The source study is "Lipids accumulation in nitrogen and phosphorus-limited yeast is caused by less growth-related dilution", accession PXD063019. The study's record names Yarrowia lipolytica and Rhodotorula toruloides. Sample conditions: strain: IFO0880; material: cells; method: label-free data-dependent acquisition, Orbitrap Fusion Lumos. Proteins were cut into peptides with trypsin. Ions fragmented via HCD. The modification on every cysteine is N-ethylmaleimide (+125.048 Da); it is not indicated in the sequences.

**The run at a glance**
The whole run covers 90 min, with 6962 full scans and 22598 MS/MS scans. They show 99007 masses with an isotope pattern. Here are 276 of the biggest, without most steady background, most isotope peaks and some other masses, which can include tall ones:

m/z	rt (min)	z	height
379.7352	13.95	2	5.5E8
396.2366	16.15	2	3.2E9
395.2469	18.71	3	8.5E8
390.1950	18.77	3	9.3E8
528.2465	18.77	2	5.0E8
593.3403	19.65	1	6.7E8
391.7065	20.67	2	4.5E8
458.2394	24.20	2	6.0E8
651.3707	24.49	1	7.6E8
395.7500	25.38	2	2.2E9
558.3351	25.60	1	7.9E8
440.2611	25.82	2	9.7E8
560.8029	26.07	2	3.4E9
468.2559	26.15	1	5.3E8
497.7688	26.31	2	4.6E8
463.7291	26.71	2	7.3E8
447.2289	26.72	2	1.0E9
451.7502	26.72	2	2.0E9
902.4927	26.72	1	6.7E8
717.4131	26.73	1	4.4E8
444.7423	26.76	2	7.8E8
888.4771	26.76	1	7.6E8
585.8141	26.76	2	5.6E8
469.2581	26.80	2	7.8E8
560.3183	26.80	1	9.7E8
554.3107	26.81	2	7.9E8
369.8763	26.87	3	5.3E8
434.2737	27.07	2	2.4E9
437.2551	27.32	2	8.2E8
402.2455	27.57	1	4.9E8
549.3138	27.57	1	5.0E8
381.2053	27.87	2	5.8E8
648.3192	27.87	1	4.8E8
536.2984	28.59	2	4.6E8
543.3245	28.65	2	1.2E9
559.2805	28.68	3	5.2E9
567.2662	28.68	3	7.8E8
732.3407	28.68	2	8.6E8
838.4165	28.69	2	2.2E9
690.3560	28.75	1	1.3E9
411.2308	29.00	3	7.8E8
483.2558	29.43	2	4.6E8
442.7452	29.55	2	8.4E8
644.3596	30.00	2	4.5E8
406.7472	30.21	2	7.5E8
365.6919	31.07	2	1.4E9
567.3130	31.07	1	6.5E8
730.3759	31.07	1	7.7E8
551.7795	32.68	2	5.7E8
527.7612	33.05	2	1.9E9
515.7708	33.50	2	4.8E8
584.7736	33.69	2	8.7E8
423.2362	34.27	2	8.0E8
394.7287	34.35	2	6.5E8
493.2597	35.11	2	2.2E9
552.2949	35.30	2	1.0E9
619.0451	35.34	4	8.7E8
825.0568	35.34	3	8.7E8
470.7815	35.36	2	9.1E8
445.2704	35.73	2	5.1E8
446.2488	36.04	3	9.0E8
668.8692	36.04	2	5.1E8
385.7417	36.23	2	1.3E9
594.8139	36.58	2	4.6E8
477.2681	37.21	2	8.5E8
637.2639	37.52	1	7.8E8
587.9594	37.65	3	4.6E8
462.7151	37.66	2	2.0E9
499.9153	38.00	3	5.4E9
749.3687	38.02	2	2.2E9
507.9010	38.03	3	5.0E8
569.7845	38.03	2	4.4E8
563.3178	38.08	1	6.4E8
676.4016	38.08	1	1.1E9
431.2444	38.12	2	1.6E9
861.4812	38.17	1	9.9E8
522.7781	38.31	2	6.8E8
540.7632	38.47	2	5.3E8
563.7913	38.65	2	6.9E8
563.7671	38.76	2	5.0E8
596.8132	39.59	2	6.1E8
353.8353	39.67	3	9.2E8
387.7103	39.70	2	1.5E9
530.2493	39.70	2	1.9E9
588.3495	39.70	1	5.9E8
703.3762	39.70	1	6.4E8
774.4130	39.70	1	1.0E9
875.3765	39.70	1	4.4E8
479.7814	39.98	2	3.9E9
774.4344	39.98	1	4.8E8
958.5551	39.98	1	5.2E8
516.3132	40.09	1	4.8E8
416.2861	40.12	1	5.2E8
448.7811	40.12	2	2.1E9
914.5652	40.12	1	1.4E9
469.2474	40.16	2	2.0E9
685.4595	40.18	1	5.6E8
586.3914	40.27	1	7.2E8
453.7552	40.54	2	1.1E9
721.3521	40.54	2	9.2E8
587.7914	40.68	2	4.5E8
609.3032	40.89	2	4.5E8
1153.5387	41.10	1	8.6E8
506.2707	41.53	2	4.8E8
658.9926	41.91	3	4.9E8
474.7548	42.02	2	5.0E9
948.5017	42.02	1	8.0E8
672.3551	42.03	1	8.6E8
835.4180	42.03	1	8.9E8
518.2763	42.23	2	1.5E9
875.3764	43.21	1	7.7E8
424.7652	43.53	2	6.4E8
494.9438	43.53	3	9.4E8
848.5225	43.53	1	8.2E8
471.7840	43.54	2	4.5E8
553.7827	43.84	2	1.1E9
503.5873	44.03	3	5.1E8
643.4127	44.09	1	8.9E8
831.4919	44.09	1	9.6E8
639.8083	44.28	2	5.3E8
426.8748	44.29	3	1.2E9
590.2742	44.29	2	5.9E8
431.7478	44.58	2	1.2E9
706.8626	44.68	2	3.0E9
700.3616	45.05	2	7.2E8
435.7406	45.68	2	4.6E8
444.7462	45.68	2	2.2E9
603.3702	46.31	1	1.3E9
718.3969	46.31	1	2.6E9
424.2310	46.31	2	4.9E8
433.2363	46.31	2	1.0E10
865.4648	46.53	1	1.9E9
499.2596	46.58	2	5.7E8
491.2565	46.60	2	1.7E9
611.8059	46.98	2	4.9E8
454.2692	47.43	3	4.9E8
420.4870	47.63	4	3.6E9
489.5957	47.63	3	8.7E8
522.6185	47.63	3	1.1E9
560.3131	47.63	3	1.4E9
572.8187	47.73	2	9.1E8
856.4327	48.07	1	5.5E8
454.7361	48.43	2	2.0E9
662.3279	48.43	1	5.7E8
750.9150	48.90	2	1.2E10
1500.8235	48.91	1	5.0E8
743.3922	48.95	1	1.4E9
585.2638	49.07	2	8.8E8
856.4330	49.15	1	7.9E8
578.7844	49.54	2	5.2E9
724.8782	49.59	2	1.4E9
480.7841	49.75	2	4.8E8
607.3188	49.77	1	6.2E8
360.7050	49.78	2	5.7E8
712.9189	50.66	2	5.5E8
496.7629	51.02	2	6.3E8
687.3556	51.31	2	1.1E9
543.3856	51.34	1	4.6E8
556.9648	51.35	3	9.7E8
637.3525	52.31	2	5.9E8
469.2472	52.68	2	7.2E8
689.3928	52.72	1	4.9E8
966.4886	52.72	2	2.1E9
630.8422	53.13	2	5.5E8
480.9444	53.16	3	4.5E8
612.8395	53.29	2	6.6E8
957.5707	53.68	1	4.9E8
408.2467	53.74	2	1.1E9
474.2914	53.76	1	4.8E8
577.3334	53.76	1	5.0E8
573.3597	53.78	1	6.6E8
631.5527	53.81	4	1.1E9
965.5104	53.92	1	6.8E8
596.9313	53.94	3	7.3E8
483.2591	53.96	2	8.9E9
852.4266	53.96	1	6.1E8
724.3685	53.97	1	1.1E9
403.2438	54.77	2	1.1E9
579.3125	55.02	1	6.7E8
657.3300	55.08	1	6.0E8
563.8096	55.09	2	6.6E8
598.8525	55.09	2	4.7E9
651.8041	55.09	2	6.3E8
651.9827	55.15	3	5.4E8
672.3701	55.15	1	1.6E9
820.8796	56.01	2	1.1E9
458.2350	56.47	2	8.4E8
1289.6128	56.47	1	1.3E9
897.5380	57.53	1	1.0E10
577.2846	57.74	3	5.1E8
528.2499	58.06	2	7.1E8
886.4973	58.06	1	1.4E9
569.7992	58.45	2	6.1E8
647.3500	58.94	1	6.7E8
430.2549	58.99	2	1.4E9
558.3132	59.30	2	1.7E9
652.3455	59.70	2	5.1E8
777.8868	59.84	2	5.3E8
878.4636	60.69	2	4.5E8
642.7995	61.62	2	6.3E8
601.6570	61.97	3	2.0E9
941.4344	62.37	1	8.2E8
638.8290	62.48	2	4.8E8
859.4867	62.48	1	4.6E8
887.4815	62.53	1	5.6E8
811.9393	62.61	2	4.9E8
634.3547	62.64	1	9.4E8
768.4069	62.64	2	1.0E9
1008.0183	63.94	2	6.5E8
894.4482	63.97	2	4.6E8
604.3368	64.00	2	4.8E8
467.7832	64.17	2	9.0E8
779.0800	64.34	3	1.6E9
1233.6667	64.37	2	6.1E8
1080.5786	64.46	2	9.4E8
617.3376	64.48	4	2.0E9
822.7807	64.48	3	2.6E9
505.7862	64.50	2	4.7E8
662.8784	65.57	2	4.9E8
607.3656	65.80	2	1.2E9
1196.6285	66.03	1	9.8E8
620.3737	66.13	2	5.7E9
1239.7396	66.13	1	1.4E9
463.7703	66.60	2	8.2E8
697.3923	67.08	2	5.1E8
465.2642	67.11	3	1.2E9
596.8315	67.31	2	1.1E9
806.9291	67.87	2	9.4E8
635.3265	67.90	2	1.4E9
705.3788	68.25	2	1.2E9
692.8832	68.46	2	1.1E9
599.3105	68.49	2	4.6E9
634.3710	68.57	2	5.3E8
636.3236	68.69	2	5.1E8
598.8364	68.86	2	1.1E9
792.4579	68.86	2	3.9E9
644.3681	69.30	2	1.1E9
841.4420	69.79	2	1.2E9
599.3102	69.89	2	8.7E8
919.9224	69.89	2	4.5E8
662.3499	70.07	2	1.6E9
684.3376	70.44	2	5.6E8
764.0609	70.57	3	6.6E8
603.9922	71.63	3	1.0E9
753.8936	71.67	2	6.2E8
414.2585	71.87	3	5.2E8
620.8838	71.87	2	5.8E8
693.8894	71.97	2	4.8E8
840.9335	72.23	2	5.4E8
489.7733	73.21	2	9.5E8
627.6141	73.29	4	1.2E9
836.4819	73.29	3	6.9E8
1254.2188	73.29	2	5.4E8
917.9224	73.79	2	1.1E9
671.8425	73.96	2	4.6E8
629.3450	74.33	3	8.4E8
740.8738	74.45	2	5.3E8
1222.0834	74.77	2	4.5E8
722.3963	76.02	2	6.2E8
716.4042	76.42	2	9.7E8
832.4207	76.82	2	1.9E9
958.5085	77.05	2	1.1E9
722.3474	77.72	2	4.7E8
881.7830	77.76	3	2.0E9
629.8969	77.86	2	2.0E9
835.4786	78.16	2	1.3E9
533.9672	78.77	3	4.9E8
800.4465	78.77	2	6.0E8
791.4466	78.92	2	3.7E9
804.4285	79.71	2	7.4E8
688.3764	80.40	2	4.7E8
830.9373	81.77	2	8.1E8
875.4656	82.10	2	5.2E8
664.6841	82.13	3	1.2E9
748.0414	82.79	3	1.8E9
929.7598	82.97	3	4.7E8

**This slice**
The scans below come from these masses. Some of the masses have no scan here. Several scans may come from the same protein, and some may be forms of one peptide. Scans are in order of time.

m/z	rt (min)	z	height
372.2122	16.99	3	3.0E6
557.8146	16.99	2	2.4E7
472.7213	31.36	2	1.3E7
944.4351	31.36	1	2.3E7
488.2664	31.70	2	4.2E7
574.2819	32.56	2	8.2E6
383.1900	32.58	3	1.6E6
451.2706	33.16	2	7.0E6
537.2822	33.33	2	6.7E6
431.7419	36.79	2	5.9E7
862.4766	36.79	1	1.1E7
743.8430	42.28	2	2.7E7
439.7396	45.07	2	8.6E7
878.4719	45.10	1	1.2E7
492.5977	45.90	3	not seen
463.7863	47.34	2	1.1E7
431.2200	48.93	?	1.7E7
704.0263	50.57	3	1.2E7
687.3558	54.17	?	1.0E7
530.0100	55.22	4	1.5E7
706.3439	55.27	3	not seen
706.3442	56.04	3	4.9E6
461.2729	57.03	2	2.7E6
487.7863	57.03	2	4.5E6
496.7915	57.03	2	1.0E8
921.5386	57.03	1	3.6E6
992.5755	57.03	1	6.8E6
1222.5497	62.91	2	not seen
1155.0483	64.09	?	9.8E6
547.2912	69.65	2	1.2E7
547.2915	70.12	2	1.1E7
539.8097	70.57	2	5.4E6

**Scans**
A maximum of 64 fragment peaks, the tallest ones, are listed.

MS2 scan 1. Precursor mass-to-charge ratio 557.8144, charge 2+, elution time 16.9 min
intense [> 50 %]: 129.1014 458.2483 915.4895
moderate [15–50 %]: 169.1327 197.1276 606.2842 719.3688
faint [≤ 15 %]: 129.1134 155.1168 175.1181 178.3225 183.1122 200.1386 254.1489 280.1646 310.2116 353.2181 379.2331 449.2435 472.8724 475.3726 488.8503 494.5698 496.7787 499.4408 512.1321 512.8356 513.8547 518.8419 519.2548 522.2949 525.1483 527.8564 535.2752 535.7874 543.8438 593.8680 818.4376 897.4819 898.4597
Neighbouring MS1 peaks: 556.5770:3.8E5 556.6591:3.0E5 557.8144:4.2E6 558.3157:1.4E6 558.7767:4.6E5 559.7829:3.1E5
Best match: AKPVLSSQER 99%
Assignments:
915.4895  y_8
458.2483  y_8++
719.3688  y_6
169.1327  internal-PV-CO
606.2842  y_5
197.1276  internal-PV
200.1386  b_2
818.4376  y_7
522.2949  y_9++
519.2548  y_4
310.2116  internal-PVL
175.1181  y_1
183.1122  b_2-NH3
897.4819  y_8-H2O
280.1646  b_3-NH3
129.1134  imm R
379.2331  b_4-NH3
898.4597  y_8-NH3
449.2435  y_8-H2O++

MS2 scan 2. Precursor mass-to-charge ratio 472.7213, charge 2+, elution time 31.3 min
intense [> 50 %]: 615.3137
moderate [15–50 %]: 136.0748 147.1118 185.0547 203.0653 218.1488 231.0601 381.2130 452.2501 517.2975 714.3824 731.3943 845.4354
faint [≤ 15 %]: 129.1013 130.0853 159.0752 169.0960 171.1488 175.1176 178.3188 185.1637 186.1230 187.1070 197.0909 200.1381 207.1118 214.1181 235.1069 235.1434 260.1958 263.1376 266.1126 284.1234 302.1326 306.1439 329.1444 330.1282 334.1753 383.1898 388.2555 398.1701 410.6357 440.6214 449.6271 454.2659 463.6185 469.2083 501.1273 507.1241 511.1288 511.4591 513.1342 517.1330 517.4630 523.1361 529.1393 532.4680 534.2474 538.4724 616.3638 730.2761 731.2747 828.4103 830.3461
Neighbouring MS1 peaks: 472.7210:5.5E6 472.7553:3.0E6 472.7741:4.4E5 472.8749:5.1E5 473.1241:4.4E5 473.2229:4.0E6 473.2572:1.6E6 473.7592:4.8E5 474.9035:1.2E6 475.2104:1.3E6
Best match: DDVYAYAK 99%
Assignments:
615.3137  y_5
452.2501  y_4
714.3824  y_6
231.0601  b_2
381.2130  y_3
136.0748  imm Y
203.0653  a_2
218.1488  y_2
147.1118  y_1
129.1013  y_1-H2O
235.1069  internal-YA
398.1701  internal-YAY
330.1282  b_3
130.0853  y_1-NH3
235.1434  internal-VY-CO
334.1753  internal-VYA
469.2083  internal-YAYA
207.1118  internal-YA-CO
200.1381  y_2-H2O
263.1376  internal-VY
306.1439  internal-AYA
302.1326  a_3
Apparently also in the isolation window: VNDVEGALK, 2+, precursor 472.76. Ions: b_2 214.1181, y_2 260.1958, b_3 329.1444, y_4 388.2555, y_5 517.2975, y_6 616.3638, y_7 731.3943, y_8 845.4354

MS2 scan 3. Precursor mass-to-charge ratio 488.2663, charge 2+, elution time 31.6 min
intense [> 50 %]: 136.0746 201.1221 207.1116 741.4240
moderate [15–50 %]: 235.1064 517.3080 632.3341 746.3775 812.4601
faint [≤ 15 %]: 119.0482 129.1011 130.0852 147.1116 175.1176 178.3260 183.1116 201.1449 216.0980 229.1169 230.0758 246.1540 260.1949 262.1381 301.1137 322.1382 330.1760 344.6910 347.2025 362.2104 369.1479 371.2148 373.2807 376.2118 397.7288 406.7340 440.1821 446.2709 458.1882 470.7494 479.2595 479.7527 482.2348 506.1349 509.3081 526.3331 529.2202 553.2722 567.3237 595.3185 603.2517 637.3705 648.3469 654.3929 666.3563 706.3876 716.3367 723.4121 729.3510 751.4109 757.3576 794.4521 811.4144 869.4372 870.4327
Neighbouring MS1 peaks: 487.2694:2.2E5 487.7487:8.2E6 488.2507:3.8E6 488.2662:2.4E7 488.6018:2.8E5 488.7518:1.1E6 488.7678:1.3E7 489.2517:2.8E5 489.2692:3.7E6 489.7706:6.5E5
Best match: YASQH[Oxidation]LIK 45%; or YASQH[Oxidation]LLK 45%
The sequence fits with Ile and with Leu.
Assignments for the leading candidate:
741.4240  y_6
136.0746  imm Y
207.1116  a_2
812.4601  y_7
235.1064  b_2
479.2595  parent-H2O++
654.3929  y_5
371.2148  y_6++
526.3331  y_4
482.2348  internal-SQH[Oxidation]L
147.1116  y_1
794.4521  y_7-H2O
397.7288  y_7-H2O++
129.1011  y_1-H2O
362.2104  y_6-H2O++
406.7340  y_7++
509.3081  y_4-NH3
130.0852  y_1-NH3
723.4121  y_6-H2O
637.3705  y_5-NH3
479.7527  parent-NH3++
369.1479  internal-SQH[Oxidation]
716.3367  b_6
373.2807  y_3
811.4144  b_7-H2O
216.0980  internal-SQ
603.2517  b_5
260.1949  y_2
322.1382  b_3

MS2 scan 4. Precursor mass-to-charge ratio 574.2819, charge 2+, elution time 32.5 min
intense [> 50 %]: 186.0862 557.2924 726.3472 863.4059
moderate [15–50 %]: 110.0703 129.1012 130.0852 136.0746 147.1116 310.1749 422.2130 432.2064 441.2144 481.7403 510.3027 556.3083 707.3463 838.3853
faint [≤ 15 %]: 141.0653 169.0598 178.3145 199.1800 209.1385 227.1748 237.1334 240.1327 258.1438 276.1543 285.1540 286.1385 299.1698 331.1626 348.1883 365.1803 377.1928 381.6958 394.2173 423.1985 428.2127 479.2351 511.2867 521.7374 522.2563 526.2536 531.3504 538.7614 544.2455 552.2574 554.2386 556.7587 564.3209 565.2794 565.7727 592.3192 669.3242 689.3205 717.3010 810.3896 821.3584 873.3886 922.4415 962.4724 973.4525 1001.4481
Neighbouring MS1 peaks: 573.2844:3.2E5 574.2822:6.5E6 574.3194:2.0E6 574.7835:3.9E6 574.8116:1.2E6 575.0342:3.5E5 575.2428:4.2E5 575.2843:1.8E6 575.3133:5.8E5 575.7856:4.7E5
Best match: ANVHGIDMYK 99%
Assignments:
726.3472  y_6
863.4059  y_7
186.0862  b_2
432.2064  y_7++
147.1116  y_1
707.3463  b_7
838.3853  b_8
110.0703  imm H
129.1012  y_1-H2O
136.0746  imm Y
481.7403  y_8++
130.0852  y_1-NH3
310.1749  y_2
441.2144  y_3
422.2130  b_4
962.4724  y_8
538.7614  y_9++
423.1985  y_7-H2O++
394.2173  a_4
1001.4481  b_9
169.0598  b_2-NH3
592.3192  b_6
565.2794  parent-H2O++
237.1334  internal-VH
479.2351  b_5
973.4525  a_9
669.3242  y_5
285.1540  b_3
810.3896  a_8
286.1385  internal-GID
209.1385  internal-VH-CO
564.3209  a_6
821.3584  b_8-NH3

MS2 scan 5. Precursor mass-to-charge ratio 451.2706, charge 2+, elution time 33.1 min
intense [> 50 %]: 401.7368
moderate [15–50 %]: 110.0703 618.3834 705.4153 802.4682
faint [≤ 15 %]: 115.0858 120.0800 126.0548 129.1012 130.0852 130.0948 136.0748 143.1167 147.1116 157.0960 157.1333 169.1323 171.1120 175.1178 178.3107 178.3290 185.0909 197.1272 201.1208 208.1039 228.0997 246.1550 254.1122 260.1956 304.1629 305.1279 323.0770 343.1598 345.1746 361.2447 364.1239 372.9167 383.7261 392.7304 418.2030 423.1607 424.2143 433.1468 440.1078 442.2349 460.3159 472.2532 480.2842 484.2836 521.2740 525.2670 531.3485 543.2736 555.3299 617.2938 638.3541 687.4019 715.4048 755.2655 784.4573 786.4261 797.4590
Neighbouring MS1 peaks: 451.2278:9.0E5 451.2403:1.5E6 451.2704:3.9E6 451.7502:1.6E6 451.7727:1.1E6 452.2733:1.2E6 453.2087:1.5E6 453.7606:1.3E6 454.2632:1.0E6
Best match: VPSSAVTLK 99%
Assignments:
401.7368  y_8++
705.4153  y_7
802.4682  y_8
618.3834  y_6
169.1323  a_2
147.1116  y_1
197.1272  b_2
129.1012  y_1-H2O
361.2447  y_3
392.7304  y_8-H2O++
130.0852  y_1-NH3
185.0909  internal-PS
157.0960  internal-PS-CO
260.1956  y_2
687.4019  y_7-H2O
143.1167  internal-AV-CO
343.1598  internal-PSSA
171.1120  internal-AV
442.2349  b_5
460.3159  y_4
543.2736  internal-PSSAVT
784.4573  y_8-H2O
531.3485  y_5
424.2143  b_5-H2O
345.1746  internal-SSAV

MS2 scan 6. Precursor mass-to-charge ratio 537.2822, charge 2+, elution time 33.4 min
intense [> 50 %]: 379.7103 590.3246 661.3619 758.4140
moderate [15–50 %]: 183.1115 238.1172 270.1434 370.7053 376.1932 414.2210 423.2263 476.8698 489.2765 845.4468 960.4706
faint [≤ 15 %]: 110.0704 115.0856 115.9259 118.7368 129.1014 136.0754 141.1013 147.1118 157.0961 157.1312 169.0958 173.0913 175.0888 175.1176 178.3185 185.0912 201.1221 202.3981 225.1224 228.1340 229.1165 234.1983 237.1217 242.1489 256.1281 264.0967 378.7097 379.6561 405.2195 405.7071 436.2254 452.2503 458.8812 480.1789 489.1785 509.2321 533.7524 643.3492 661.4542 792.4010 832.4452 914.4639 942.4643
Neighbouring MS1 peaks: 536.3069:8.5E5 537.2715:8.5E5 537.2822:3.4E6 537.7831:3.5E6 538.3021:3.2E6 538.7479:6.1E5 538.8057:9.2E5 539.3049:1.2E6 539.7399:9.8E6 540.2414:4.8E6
Best match: IDSPANTSLR 95%; or IDSPATNSLR 5%
The peaks leave doubt about the order of one residue pair.
Assignments for the leading candidate:
379.7103  y_7++
758.4140  y_7
590.3246  y_5
661.3619  y_6
960.4706  y_9
423.2263  y_8++
414.2210  y_8-H2O++
845.4468  y_8
370.7053  y_7-H2O++
238.1172  internal-SPA-H2O
157.0961  internal-SP-CO
185.0912  internal-SP
942.4643  y_9-H2O
201.1221  a_2
169.0958  internal-PA
175.1176  y_1
229.1165  b_2
141.1013  internal-PA-CO
643.3492  y_6-H2O
256.1281  internal-SPA

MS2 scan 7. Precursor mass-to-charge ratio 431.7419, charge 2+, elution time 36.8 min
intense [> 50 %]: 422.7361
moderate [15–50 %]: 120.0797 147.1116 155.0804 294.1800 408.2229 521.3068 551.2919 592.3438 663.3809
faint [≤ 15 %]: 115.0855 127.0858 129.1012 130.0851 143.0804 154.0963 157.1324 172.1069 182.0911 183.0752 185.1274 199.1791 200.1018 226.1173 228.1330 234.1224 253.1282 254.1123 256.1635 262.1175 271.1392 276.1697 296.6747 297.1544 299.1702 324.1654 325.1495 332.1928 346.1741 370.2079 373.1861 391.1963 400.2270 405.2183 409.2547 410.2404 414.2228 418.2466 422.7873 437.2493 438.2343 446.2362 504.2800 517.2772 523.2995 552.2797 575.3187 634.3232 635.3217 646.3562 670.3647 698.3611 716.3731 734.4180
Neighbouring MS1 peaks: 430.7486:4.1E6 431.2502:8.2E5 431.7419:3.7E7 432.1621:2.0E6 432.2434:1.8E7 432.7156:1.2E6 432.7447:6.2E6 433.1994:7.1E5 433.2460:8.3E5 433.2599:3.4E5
Best match: QAAALNFK 99%
Assignments:
422.7361  parent-H2O++
521.3068  y_4
663.3809  y_6
592.3438  y_5
408.2229  y_3
551.2919  b_6-H2O
294.1800  y_2
147.1116  y_1
120.0797  imm F
129.1012  y_1-H2O
182.0911  b_2-H2O
324.1654  b_4-H2O
325.1495  b_4-NH3
254.1123  b_3-NH3
172.1069  a_2
734.4180  y_7
183.0752  b_2-NH3
437.2493  b_5-H2O
391.1963  y_3-NH3
130.0851  y_1-NH3
228.1330  internal-LN
698.3611  b_7-H2O
115.0855  internal-AA-CO
200.1018  b_2
143.0804  internal-AA
253.1282  b_3-H2O
234.1224  internal-NF-CO
299.1702  internal-ALN
504.2800  y_4-NH3
370.2079  internal-AALN
296.6747  y_5++
332.1928  y_6++
276.1697  y_2-H2O
157.1324  internal-AL-CO
185.1274  internal-AL
646.3562  y_6-NH3
262.1175  internal-NF
256.1635  internal-AAL
271.1392  b_3
438.2343  b_5-NH3
552.2797  b_6-NH3
446.2362  internal-ALNF
575.3187  y_5-NH3
716.3731  b_7

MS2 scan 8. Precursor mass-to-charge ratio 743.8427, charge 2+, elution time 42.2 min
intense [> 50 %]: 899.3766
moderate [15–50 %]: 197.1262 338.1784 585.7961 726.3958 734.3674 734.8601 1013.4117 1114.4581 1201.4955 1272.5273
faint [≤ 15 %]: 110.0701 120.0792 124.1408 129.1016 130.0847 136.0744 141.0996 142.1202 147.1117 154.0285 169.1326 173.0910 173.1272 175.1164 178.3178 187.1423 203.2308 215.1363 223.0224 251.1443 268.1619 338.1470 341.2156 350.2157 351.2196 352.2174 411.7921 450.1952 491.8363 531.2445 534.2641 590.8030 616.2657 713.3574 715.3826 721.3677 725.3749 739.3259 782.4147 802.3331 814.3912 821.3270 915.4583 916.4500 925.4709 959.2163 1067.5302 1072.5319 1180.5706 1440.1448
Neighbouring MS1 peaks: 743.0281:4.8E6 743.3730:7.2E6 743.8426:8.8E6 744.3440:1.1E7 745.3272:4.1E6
Best match: LTASTNPADYDYR 99%
Assignments:
899.3766  y_7
338.1784  y_2
1201.4955  y_10
1013.4117  y_8
1272.5273  y_11
1114.4581  y_9
197.1262  b_2-H2O
268.1619  b_3-H2O
175.1164  y_1
616.2657  y_4
215.1363  b_2
187.1423  a_2
802.3331  y_6
450.1952  y_7++
136.0744  imm Y
173.0910  internal-TA

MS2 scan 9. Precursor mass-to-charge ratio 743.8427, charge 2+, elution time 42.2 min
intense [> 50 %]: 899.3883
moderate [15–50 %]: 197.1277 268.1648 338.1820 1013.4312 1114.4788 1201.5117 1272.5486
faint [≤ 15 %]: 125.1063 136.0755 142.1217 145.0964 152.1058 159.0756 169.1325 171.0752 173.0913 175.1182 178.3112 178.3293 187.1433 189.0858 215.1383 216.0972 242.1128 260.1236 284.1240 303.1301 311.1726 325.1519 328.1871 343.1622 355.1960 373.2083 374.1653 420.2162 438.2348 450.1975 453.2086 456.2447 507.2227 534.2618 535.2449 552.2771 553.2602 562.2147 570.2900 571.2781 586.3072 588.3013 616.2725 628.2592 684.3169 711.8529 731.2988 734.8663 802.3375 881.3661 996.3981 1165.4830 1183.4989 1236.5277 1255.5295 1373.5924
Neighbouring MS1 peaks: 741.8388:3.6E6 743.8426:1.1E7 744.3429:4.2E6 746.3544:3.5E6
The same precursor as scan 8 and at about the same time. Shared peaks include that scan's y_4, y_6, y_7, y_7++, y_8, y_9, y_10 and y_11.
Best match: LTASTNPADYDYR 99%
Assignments:
899.3883  y_7
338.1820  y_2
1013.4312  y_8
1272.5486  y_11
1201.5117  y_10
1114.4788  y_9
197.1277  b_2-H2O
268.1648  b_3-H2O
616.2725  y_4
215.1383  b_2
187.1433  a_2
802.3375  y_6
731.2988  y_5
450.1975  y_7++
175.1182  y_1
355.1960  b_4-H2O
456.2447  b_5-H2O
453.2086  y_3
242.1128  internal-TAS-H2O
570.2900  b_6-H2O
588.3013  b_6
562.2147  internal-PADYD
1373.5924  y_12
216.0972  internal-TN
373.2083  b_4
996.3981  y_8-NH3
303.1301  internal-STN
284.1240  internal-PAD
173.0913  internal-TA
260.1236  internal-TAS
159.0756  internal-AS
507.2227  y_8++
145.0964  internal-TA-CO
1183.4989  y_10-H2O
374.1653  internal-ASTN
171.0752  internal-ST-H2O
189.0858  internal-ST
136.0755  imm Y
628.2592  y_11-NH3++
1255.5295  y_11-NH3

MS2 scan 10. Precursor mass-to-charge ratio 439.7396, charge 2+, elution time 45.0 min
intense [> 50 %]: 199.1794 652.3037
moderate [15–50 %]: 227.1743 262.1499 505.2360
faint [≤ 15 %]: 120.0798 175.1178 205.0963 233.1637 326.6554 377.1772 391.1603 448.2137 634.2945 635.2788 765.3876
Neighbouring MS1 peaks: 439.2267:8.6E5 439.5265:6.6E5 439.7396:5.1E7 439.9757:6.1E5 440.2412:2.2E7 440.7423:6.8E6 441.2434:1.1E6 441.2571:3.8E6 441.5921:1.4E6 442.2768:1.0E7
Best match: LIFGADSR 99%
Assignments:
652.3037  y_6
199.1794  a_2
262.1499  y_2
505.2360  y_5
227.1743  b_2
120.0798  imm F
765.3876  y_7
326.6554  y_6++
448.2137  y_4
635.2788  y_6-NH3
205.0963  internal-FG
175.1178  y_1
377.1772  y_3
391.1603  internal-FGAD
634.2945  y_6-H2O

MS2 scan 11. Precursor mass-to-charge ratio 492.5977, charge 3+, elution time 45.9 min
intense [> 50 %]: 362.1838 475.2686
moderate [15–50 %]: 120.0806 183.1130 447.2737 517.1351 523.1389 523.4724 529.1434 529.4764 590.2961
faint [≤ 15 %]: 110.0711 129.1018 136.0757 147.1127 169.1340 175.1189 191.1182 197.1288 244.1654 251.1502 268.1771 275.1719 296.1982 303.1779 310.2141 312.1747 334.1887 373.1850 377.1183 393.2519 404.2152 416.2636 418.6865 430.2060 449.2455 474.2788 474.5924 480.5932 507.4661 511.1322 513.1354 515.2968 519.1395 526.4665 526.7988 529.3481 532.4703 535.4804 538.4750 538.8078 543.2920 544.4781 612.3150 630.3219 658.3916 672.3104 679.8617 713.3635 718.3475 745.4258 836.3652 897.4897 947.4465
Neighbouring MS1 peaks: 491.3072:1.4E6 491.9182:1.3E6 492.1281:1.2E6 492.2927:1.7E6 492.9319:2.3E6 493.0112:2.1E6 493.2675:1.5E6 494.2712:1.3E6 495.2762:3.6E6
Best match: RTN[Deamidated]GISTSELLQR 98%
Assignments:
529.3481  y_4
416.2636  y_3
745.4258  y_6
543.2920  b_5
430.2060  b_4
175.1189  y_1
658.3916  y_5
303.1779  y_2
947.4465  b_9
612.3150  b_6-H2O
515.2968  a_5
630.3219  b_6
713.3635  b_7-H2O
373.1850  b_3

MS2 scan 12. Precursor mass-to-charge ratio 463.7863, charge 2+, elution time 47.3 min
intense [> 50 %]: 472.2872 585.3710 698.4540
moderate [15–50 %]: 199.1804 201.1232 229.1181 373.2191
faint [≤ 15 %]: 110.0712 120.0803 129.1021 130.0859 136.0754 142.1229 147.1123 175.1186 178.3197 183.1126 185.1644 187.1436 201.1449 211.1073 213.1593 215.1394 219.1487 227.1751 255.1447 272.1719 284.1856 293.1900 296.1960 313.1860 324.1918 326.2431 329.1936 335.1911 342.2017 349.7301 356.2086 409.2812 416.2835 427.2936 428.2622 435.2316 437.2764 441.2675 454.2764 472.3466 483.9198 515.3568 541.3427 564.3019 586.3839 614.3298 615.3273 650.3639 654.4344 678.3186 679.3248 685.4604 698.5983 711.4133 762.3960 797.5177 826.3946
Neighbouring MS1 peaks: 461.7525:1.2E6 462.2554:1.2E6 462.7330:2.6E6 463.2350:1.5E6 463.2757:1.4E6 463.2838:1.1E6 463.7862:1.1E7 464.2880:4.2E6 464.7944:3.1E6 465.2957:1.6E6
Best match: EVIIVTPR 99%
Assignments:
472.2872  y_4
585.3710  y_5
698.4540  y_6
201.1232  a_2
373.2191  y_3
229.1181  b_2
199.1804  internal-II-CO
324.1918  b_3-H2O
342.2017  b_3
211.1073  b_2-H2O
255.1447  y_2-NH3
227.1751  internal-II
437.2764  b_4-H2O
272.1719  y_2
175.1186  y_1
454.2764  y_4-H2O
185.1644  internal-VI-CO
293.1900  y_5++
213.1593  internal-VI
349.7301  y_6++
797.5177  y_7
427.2936  internal-IIVT
284.1856  y_5-H2O++
326.2431  internal-VII

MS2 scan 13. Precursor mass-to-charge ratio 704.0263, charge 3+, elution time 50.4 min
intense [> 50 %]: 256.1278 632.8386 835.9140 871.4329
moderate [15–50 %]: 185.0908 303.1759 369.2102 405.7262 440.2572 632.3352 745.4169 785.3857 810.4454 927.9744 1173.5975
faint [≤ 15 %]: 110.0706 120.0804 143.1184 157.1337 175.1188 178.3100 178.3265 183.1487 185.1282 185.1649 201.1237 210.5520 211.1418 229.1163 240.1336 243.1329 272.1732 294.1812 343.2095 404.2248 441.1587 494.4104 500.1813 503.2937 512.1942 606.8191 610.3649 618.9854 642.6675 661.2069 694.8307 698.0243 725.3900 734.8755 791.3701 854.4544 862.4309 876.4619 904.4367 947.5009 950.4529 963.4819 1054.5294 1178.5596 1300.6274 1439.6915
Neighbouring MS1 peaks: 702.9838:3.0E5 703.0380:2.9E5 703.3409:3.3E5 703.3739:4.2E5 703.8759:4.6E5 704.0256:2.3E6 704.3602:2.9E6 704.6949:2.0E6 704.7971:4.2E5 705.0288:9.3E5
Best match: [Acetyl]-AAALATTASHPEHPPVVDQR 99%
Assignments:
871.4329  y_16++
835.9140  y_15++
256.1278  b_3
927.9744  y_17++
303.1759  y_2
185.0908  b_2
440.2572  b_5
369.2102  b_4
810.4454  y_7
1173.5975  y_10
785.3857  y_14++
405.7262  y_7++
963.4819  y_18++
734.8755  y_13++
862.4309  y_16-H2O++
947.5009  y_8
642.6675  y_18+++
618.9854  y_17+++
698.0243  parent-H2O+++
294.1812  internal-PPV
904.4367  b_18++
157.1337  internal-AL-CO
1300.6274  b_13
175.1188  y_1
185.1282  internal-AL
110.0706  imm H

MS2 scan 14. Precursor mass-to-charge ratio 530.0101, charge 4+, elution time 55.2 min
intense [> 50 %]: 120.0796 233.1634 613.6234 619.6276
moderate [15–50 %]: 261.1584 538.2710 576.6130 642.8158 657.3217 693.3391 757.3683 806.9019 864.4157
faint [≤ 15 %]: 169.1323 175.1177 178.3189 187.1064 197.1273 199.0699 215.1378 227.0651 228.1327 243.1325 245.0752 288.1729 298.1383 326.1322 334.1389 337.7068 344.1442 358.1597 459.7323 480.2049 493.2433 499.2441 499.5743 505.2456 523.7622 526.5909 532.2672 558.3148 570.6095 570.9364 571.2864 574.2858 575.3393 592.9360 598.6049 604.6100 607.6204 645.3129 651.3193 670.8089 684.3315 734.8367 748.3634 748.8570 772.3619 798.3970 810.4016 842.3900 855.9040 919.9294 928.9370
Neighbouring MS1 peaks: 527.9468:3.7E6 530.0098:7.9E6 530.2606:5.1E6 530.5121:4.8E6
Best match: unassigned

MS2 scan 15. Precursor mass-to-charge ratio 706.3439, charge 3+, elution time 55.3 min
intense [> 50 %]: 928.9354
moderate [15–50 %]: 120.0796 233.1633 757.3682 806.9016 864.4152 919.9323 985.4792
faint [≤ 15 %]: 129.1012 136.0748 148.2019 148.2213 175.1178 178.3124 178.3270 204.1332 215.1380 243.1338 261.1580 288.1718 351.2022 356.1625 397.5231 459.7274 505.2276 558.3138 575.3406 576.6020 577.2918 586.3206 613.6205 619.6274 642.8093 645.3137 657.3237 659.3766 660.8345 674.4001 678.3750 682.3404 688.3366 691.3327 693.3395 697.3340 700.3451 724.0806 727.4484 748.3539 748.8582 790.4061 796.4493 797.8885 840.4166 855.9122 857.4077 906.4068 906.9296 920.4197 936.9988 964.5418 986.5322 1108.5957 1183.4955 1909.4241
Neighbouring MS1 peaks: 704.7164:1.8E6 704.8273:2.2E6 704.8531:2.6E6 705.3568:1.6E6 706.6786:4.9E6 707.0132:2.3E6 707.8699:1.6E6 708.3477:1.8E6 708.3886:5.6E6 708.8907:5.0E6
Best match: FLEDVQTH[Oxidation]TQCVPFRR 70%
Assignments:
928.9354  y_14++
233.1633  a_2
864.4152  y_13++
120.0796  imm F
985.4792  y_15++
806.9016  y_12++
757.3682  y_11++
919.9323  y_14-H2O++
261.1580  b_2
693.3395  y_10++
657.3237  y_15+++
920.4197  y_14-NH3++
700.3451  parent-H2O+++
619.6274  y_14+++
642.8093  y_9++
175.1178  y_1
558.3138  y_4-NH3
505.2276  b_4
748.8582  y_11-NH3++
575.3406  y_4
215.1380  internal-LE-CO
797.8885  y_12-H2O++
288.1718  y_4++
748.3539  y_11-H2O++
674.4001  y_5
243.1338  internal-LE

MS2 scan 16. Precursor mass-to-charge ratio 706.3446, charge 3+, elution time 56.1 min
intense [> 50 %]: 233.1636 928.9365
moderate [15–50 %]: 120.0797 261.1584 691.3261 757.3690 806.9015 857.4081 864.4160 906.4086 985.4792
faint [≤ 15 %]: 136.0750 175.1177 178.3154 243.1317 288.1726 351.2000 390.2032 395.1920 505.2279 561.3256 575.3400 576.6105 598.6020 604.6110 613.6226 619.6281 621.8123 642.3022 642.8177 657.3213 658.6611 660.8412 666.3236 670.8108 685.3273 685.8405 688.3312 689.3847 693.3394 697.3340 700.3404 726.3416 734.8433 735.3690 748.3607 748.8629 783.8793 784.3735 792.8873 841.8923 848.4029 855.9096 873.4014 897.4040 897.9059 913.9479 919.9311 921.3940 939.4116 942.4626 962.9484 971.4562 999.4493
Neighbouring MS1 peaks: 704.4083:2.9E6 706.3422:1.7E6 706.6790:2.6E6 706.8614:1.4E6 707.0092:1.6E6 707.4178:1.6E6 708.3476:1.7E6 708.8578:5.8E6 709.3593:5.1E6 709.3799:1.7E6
Best match: FLEDVQTH[Oxidation]TQCVPFRR 70%
Assignments:
928.9365  y_14++
233.1636  a_2
120.0797  imm F
864.4160  y_13++
261.1584  b_2
806.9015  y_12++
757.3690  y_11++
985.4792  y_15++
919.9311  y_14-H2O++
657.3213  y_15+++
693.3394  y_10++
619.6281  y_14+++
175.1177  y_1
575.3400  y_4
642.8177  y_9++
962.9484  b_15-H2O++
748.8629  y_11-H2O++ isotope
505.2279  b_4
700.3404  parent-H2O+++
390.2032  b_3
748.3607  y_11-H2O++
288.1726  y_4++
576.6105  y_13+++
855.9096  y_13-NH3++
243.1317  internal-LE

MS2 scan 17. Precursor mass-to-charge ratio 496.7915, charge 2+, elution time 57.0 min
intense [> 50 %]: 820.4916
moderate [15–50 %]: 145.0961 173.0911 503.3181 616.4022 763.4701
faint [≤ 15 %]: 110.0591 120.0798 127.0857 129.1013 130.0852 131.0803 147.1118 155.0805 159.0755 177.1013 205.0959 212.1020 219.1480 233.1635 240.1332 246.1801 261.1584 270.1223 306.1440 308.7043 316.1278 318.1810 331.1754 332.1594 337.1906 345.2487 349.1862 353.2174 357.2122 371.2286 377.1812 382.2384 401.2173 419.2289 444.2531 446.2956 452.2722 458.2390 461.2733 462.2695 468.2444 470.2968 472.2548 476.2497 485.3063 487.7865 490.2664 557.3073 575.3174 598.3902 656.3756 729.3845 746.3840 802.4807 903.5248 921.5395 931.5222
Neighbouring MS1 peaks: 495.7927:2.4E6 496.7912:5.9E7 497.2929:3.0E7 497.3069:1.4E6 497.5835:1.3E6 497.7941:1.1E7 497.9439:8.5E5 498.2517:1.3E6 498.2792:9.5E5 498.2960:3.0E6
Best match: ATGFLGTVVK 99%
Assignments:
820.4916  y_8
616.4022  y_6
503.3181  y_5
145.0961  a_2
173.0911  b_2
763.4701  y_7
487.7865  parent-H2O++
212.1020  b_3-H2O
349.1862  a_4
120.0798  imm F
147.1118  y_1
921.5395  y_9
461.2733  y_9++
177.1013  internal-GF-CO
246.1801  y_2
306.1440  internal-TGF
155.0805  b_2-H2O
377.1812  b_4
382.2384  y_7++
446.2956  y_4
345.2487  y_3
159.0755  internal-TG
452.2722  y_9-H2O++
462.2695  a_5
802.4807  y_8-H2O
130.0852  y_1-NH3
729.3845  b_8-H2O
205.0959  internal-GF
419.2289  internal-TGFL
903.5248  y_9-H2O
485.3063  y_5-H2O
472.2548  b_5-H2O
129.1013  y_1-H2O
357.2122  internal-GTVV
490.2664  b_5
318.1810  internal-GFL
308.7043  y_6++
233.1635  internal-FL-CO
598.3902  y_6-H2O
371.2286  internal-LGTV
131.0803  internal-TG-CO
261.1584  internal-FL

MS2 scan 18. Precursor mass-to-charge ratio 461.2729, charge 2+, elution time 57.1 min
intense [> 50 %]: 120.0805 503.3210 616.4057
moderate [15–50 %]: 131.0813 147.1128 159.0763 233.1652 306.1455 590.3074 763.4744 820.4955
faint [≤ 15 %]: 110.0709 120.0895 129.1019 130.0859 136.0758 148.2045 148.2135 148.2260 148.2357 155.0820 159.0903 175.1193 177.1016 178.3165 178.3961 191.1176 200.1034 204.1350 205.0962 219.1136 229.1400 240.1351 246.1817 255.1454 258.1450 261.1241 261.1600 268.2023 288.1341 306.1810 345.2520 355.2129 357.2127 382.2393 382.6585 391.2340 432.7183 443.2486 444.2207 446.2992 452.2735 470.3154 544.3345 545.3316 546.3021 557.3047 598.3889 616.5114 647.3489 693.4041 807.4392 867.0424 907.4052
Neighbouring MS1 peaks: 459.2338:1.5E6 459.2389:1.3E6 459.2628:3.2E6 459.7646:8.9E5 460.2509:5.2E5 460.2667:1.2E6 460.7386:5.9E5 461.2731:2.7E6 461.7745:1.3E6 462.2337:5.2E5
Relative to scan 17, the neutral mass is about 71.04 Da lighter. The two peak together, so the shorter may have broken off the longer in the ion source. Shared peaks include that scan's y_2, y_3, y_4, y_5, y_6, y_7, y_7++ and y_8. Moved by the same mass: that scan's b_4 to 306.1455 (b_3 here).
Best match: TGFLGTVVK 99%
Assignments:
120.0805  imm F
616.4057  y_6
503.3210  y_5
763.4744  y_7
820.4955  y_8
306.1455  b_3
159.0763  b_2
131.0813  a_2
233.1652  internal-FL-CO
147.1128  y_1
246.1817  y_2
452.2735  parent-H2O++
382.2393  y_7++
240.1351  internal-GTV-H2O
261.1600  internal-FL
129.1019  y_1-H2O
130.0859  y_1-NH3
446.2992  y_4
598.3889  y_6-H2O
288.1341  b_3-H2O
258.1450  internal-GTV
177.1016  internal-GF-CO
205.0962  internal-GF
357.2127  internal-GTVV
345.2520  y_3

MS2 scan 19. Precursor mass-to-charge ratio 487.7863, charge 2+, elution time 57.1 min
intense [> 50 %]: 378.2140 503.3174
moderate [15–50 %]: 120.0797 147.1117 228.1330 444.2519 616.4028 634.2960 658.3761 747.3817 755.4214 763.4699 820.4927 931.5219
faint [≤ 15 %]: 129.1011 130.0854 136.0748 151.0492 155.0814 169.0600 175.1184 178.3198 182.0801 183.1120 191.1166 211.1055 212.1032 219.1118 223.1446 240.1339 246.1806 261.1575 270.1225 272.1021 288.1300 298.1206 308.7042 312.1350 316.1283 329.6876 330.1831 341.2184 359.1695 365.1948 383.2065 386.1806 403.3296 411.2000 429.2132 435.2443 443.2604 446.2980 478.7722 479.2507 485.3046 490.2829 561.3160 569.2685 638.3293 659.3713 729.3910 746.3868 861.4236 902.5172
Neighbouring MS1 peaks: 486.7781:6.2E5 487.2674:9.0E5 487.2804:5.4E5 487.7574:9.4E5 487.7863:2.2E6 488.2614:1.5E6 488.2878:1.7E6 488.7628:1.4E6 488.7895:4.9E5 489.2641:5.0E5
Compared with scan 17, this peptide measures about 18.01 Da lighter. The peaks in common include scan 17's y_1, y_2, y_4, y_5, y_6, y_6++, y_7 and y_8. Shifted by that mass: that scan's b_2 to 155.0814, b_4 to 359.1695.
Best match: AT[Dehydrated]GFLGTVVK 90%
Assignments:
503.3174  y_5
616.4028  y_6
120.0797  imm F
147.1117  y_1
820.4927  y_8
763.4699  y_7
129.1011  y_1-H2O
246.1806  y_2
130.0854  y_1-NH3
485.3046  y_5-H2O
155.0814  b_2
443.2604  y_9-H2O++
729.3910  b_8
446.2980  y_4
212.1032  b_3
308.7042  y_6++
359.1695  b_4

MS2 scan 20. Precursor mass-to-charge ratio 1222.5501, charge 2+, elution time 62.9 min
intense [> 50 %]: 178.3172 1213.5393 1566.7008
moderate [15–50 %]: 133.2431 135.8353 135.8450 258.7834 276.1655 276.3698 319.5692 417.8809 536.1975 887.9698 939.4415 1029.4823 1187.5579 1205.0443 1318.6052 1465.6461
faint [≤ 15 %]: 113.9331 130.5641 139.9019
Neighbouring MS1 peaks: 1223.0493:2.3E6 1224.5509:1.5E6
Best match: not identified

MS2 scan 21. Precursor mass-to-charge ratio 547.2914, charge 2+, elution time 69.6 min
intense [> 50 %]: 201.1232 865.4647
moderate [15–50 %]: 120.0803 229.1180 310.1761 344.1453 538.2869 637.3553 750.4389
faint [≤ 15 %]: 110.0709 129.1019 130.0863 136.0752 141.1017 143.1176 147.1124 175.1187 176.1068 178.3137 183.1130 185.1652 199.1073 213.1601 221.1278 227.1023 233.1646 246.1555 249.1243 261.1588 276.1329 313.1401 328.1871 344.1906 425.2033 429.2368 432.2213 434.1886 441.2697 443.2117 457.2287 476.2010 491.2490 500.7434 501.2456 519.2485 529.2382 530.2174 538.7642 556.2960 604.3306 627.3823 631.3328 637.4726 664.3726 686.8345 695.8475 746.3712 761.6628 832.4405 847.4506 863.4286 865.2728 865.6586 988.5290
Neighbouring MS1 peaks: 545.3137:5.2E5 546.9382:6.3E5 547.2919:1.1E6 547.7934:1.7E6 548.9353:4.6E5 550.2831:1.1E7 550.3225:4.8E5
Best match: DLDIVIDYK 99%
Assignments:
201.1232  a_2
865.4647  y_7
637.3553  y_5
344.1453  b_3
229.1180  b_2
750.4389  y_6
310.1761  y_2
538.2869  y_4
425.2033  y_3
328.1871  internal-DIV
147.1124  y_1
457.2287  b_4
556.2960  b_5
136.0752  imm Y
129.1019  y_1-H2O
429.2368  a_4
185.1652  internal-IV-CO
847.4506  y_7-H2O
130.0863  y_1-NH3
441.2697  internal-LDIV
213.1601  internal-IV
491.2490  internal-VIDY

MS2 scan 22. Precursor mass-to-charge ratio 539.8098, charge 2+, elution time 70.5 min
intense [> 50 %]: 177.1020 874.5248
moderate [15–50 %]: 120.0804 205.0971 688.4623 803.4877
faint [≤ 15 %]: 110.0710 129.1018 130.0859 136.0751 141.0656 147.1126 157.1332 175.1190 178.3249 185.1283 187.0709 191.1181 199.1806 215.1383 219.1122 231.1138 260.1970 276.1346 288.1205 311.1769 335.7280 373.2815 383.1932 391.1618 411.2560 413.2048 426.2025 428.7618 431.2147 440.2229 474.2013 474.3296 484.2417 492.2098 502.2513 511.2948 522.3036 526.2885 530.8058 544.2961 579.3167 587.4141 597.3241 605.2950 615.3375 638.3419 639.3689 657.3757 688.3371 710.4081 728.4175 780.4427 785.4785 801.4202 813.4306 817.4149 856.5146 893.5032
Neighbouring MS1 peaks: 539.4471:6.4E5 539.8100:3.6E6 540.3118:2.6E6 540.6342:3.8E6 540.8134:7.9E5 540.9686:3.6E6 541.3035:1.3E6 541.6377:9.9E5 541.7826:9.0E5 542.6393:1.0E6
Best match: GFADTITLIK 99%
Assignments:
177.1020  a_2
874.5248  y_8
803.4877  y_7
205.0971  b_2
120.0804  imm F
688.4623  y_6
474.3296  y_4
276.1346  b_3
147.1126  y_1
856.5146  y_8-H2O
587.4141  y_5
530.8058  parent-H2O++
428.7618  y_8-H2O++
785.4785  y_7-H2O
260.1970  y_2
130.0859  y_1-NH3
373.2815  y_3
129.1018  y_1-H2O
391.1618  b_4
187.0709  internal-AD
801.4202  b_8-H2O
219.1122  internal-FA
492.2098  b_5
288.1205  internal-ADT
335.7280  y_6-H2O++
191.1181  internal-FA-CO
688.3371  b_7-H2O
431.2147  internal-DTIT
474.2013  b_5-H2O
605.2950  b_6
215.1383  internal-TI

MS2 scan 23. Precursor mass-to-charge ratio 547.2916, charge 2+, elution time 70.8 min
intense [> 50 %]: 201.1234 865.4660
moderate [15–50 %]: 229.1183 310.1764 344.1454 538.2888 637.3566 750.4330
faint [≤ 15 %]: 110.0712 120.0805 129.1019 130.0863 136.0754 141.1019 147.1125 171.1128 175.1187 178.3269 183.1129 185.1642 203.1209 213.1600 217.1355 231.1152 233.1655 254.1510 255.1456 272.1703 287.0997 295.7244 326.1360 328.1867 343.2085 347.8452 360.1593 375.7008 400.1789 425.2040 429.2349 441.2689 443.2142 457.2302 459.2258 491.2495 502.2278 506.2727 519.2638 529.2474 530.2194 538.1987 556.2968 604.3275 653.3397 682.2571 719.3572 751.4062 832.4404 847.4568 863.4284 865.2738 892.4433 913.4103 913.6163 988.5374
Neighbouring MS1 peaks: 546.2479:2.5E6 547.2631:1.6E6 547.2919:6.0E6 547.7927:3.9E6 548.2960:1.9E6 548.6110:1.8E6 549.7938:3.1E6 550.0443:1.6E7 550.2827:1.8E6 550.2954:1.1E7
Same precursor as scan 21. Shared peaks include scan 21's b_5, y_1, y_2, y_3, y_4, y_5, y_6 and y_7.
Best match: DLDIVIDYK 99%
Assignments:
201.1234  a_2
865.4660  y_7
637.3566  y_5
229.1183  b_2
344.1454  b_3
750.4330  y_6
538.2888  y_4
310.1764  y_2
425.2040  y_3
328.1867  internal-DIV
136.0754  imm Y
457.2302  b_4
556.2968  b_5
147.1125  y_1
129.1019  y_1-H2O
429.2349  a_4
441.2689  internal-LDIV
491.2495  internal-VIDY
847.4568  y_7-H2O
326.1360  b_3-H2O
130.0863  y_1-NH3
213.1600  internal-IV
185.1642  internal-IV-CO

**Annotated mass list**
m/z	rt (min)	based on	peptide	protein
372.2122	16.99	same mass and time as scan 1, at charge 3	AKPVLSSQER	choline-phosphate cytidylyltransferase (A0A0K3CL76)
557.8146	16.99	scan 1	AKPVLSSQER	choline-phosphate cytidylyltransferase (A0A0K3CL76)
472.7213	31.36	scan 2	DDVYAYAK	choline-phosphate cytidylyltransferase (A0A0K3CL76)
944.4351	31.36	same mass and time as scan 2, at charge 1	DDVYAYAK	choline-phosphate cytidylyltransferase (A0A0K3CL76)
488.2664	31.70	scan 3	YASQH[Oxidation]LIK (I or L uncertain)	FGENESH: predicted gene_11.181 protein (A0A0K3CJI0)
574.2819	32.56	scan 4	ANVHGIDMYK	DNA polymerase epsilon catalytic subunit (A0A0K3CL53)
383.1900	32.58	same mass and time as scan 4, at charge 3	ANVHGIDMYK	DNA polymerase epsilon catalytic subunit (A0A0K3CL53)
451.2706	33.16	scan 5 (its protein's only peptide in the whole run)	VPSSAVTLK	BY PROTMAP: gi|472588383|gb|EMS25855.1| zinc finger, C2H2-type domain containing protein [Rhodosporidium toruloides NP11] gi|647396175|emb|CDR38198.1| RHTO0S03e05622g1_1 [Rhodosporidium toruloides] (A0A0K3C855) (rests on one peptide)
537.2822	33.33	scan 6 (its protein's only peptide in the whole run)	IDSPANTSLR	WD repeat protein 24 (A0A511K7N5) (rests on one peptide)
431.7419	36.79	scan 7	QAAALNFK	BY PROTMAP: gi|342319758|gb|EGU11705.1| putative Importin-alpha export receptor [Rhodotorula glutinis ATCC 204091] (A0A0K3CKF9)
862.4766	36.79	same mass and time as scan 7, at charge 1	QAAALNFK	BY PROTMAP: gi|342319758|gb|EGU11705.1| putative Importin-alpha export receptor [Rhodotorula glutinis ATCC 204091] (A0A0K3CKF9)
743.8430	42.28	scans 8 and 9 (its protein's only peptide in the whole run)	LTASTNPADYDYR	DNA polymerase alpha subunit B (A0A0K3C3I5) (rests on one peptide)
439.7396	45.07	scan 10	LIFGADSR	Aspartate aminotransferase (A0A0K3C7K8)
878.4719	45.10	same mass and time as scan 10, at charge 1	LIFGADSR	Aspartate aminotransferase (A0A0K3C7K8)
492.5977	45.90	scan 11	RTN[Deamidated]GISTSELLQR	choline-phosphate cytidylyltransferase (A0A0K3CL76)
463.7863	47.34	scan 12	EVIIVTPR	DNA polymerase epsilon catalytic subunit (A0A0K3CL53)
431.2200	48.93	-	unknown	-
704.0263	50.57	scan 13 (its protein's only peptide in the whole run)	[Acetyl]-AAALATTASHPEHPPVVDQR	BY PROTMAP: gi|472586953|gb|EMS24452.1| mitochondrial carrier protein [Rhodosporidium toruloides NP11] gi|647394863|emb|CDR36097.1| RHTO0S01e14202g1_1 [Rhodosporidium toruloides] (A0A0K3CKH7) (rests on one peptide)
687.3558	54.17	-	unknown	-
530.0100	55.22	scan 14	unknown	-
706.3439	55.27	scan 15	FLEDVQTH[Oxidation]TQCVPFRR (uncertain)	FGENESH: predicted gene_11.181 protein (A0A0K3CJI0), if the peptide is right
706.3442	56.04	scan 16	FLEDVQTH[Oxidation]TQCVPFRR (uncertain)	FGENESH: predicted gene_11.181 protein (A0A0K3CJI0), if the peptide is right
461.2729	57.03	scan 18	TGFLGTVVK	BY PROTMAP: gi|342319758|gb|EGU11705.1| putative Importin-alpha export receptor [Rhodotorula glutinis ATCC 204091] (A0A0K3CKF9)
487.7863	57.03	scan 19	AT[Dehydrated]GFLGTVVK	BY PROTMAP: gi|342319758|gb|EGU11705.1| putative Importin-alpha export receptor [Rhodotorula glutinis ATCC 204091] (A0A0K3CKF9)
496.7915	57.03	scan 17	ATGFLGTVVK	BY PROTMAP: gi|342319758|gb|EGU11705.1| putative Importin-alpha export receptor [Rhodotorula glutinis ATCC 204091] (A0A0K3CKF9)
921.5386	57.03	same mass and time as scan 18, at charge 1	TGFLGTVVK	BY PROTMAP: gi|342319758|gb|EGU11705.1| putative Importin-alpha export receptor [Rhodotorula glutinis ATCC 204091] (A0A0K3CKF9)
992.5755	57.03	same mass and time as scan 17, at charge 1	ATGFLGTVVK	BY PROTMAP: gi|342319758|gb|EGU11705.1| putative Importin-alpha export receptor [Rhodotorula glutinis ATCC 204091] (A0A0K3CKF9)
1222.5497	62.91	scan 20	unknown	-
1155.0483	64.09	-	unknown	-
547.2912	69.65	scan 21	DLDIVIDYK	type I protein arginine methyltransferase (A0A061BHV1)
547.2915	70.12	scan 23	DLDIVIDYK	type I protein arginine methyltransferase (A0A061BHV1)
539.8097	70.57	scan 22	GFADTITLIK	type I protein arginine methyltransferase (A0A061BHV1)

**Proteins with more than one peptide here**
- Scans 1, 2 and 11: 3 peptides of choline-phosphate cytidylyltransferase (FGENESH: predicted gene_13.90, A0A0K3CL76). These scans cover residues 288-297, 344-351 and 361-373 of its 419 residues.
- Scans 4 and 12: 2 peptides of DNA polymerase epsilon catalytic subunit (FGENESH: predicted gene_10.120, A0A0K3CL53). These scans cover residues 415-424 and 1240-1247 of its 2246 residues.
- Scans 7, 17, 18 and 19: 3 peptides of BY PROTMAP: gi|342319758|gb|EGU11705.1| putative Importin-alpha export receptor [Rhodotorula glutinis ATCC 204091] (FGENESH: predicted gene_6.484, A0A0K3CKF9). These scans cover residues 94-101 and 358-367 of its 1023 residues.
- Scans 21, 22 and 23: 2 peptides of type I protein arginine methyltransferase (RHTO0S_21e02674g, A0A061BHV1). These scans cover residues 108-117 and 320-328 of its 344 residues.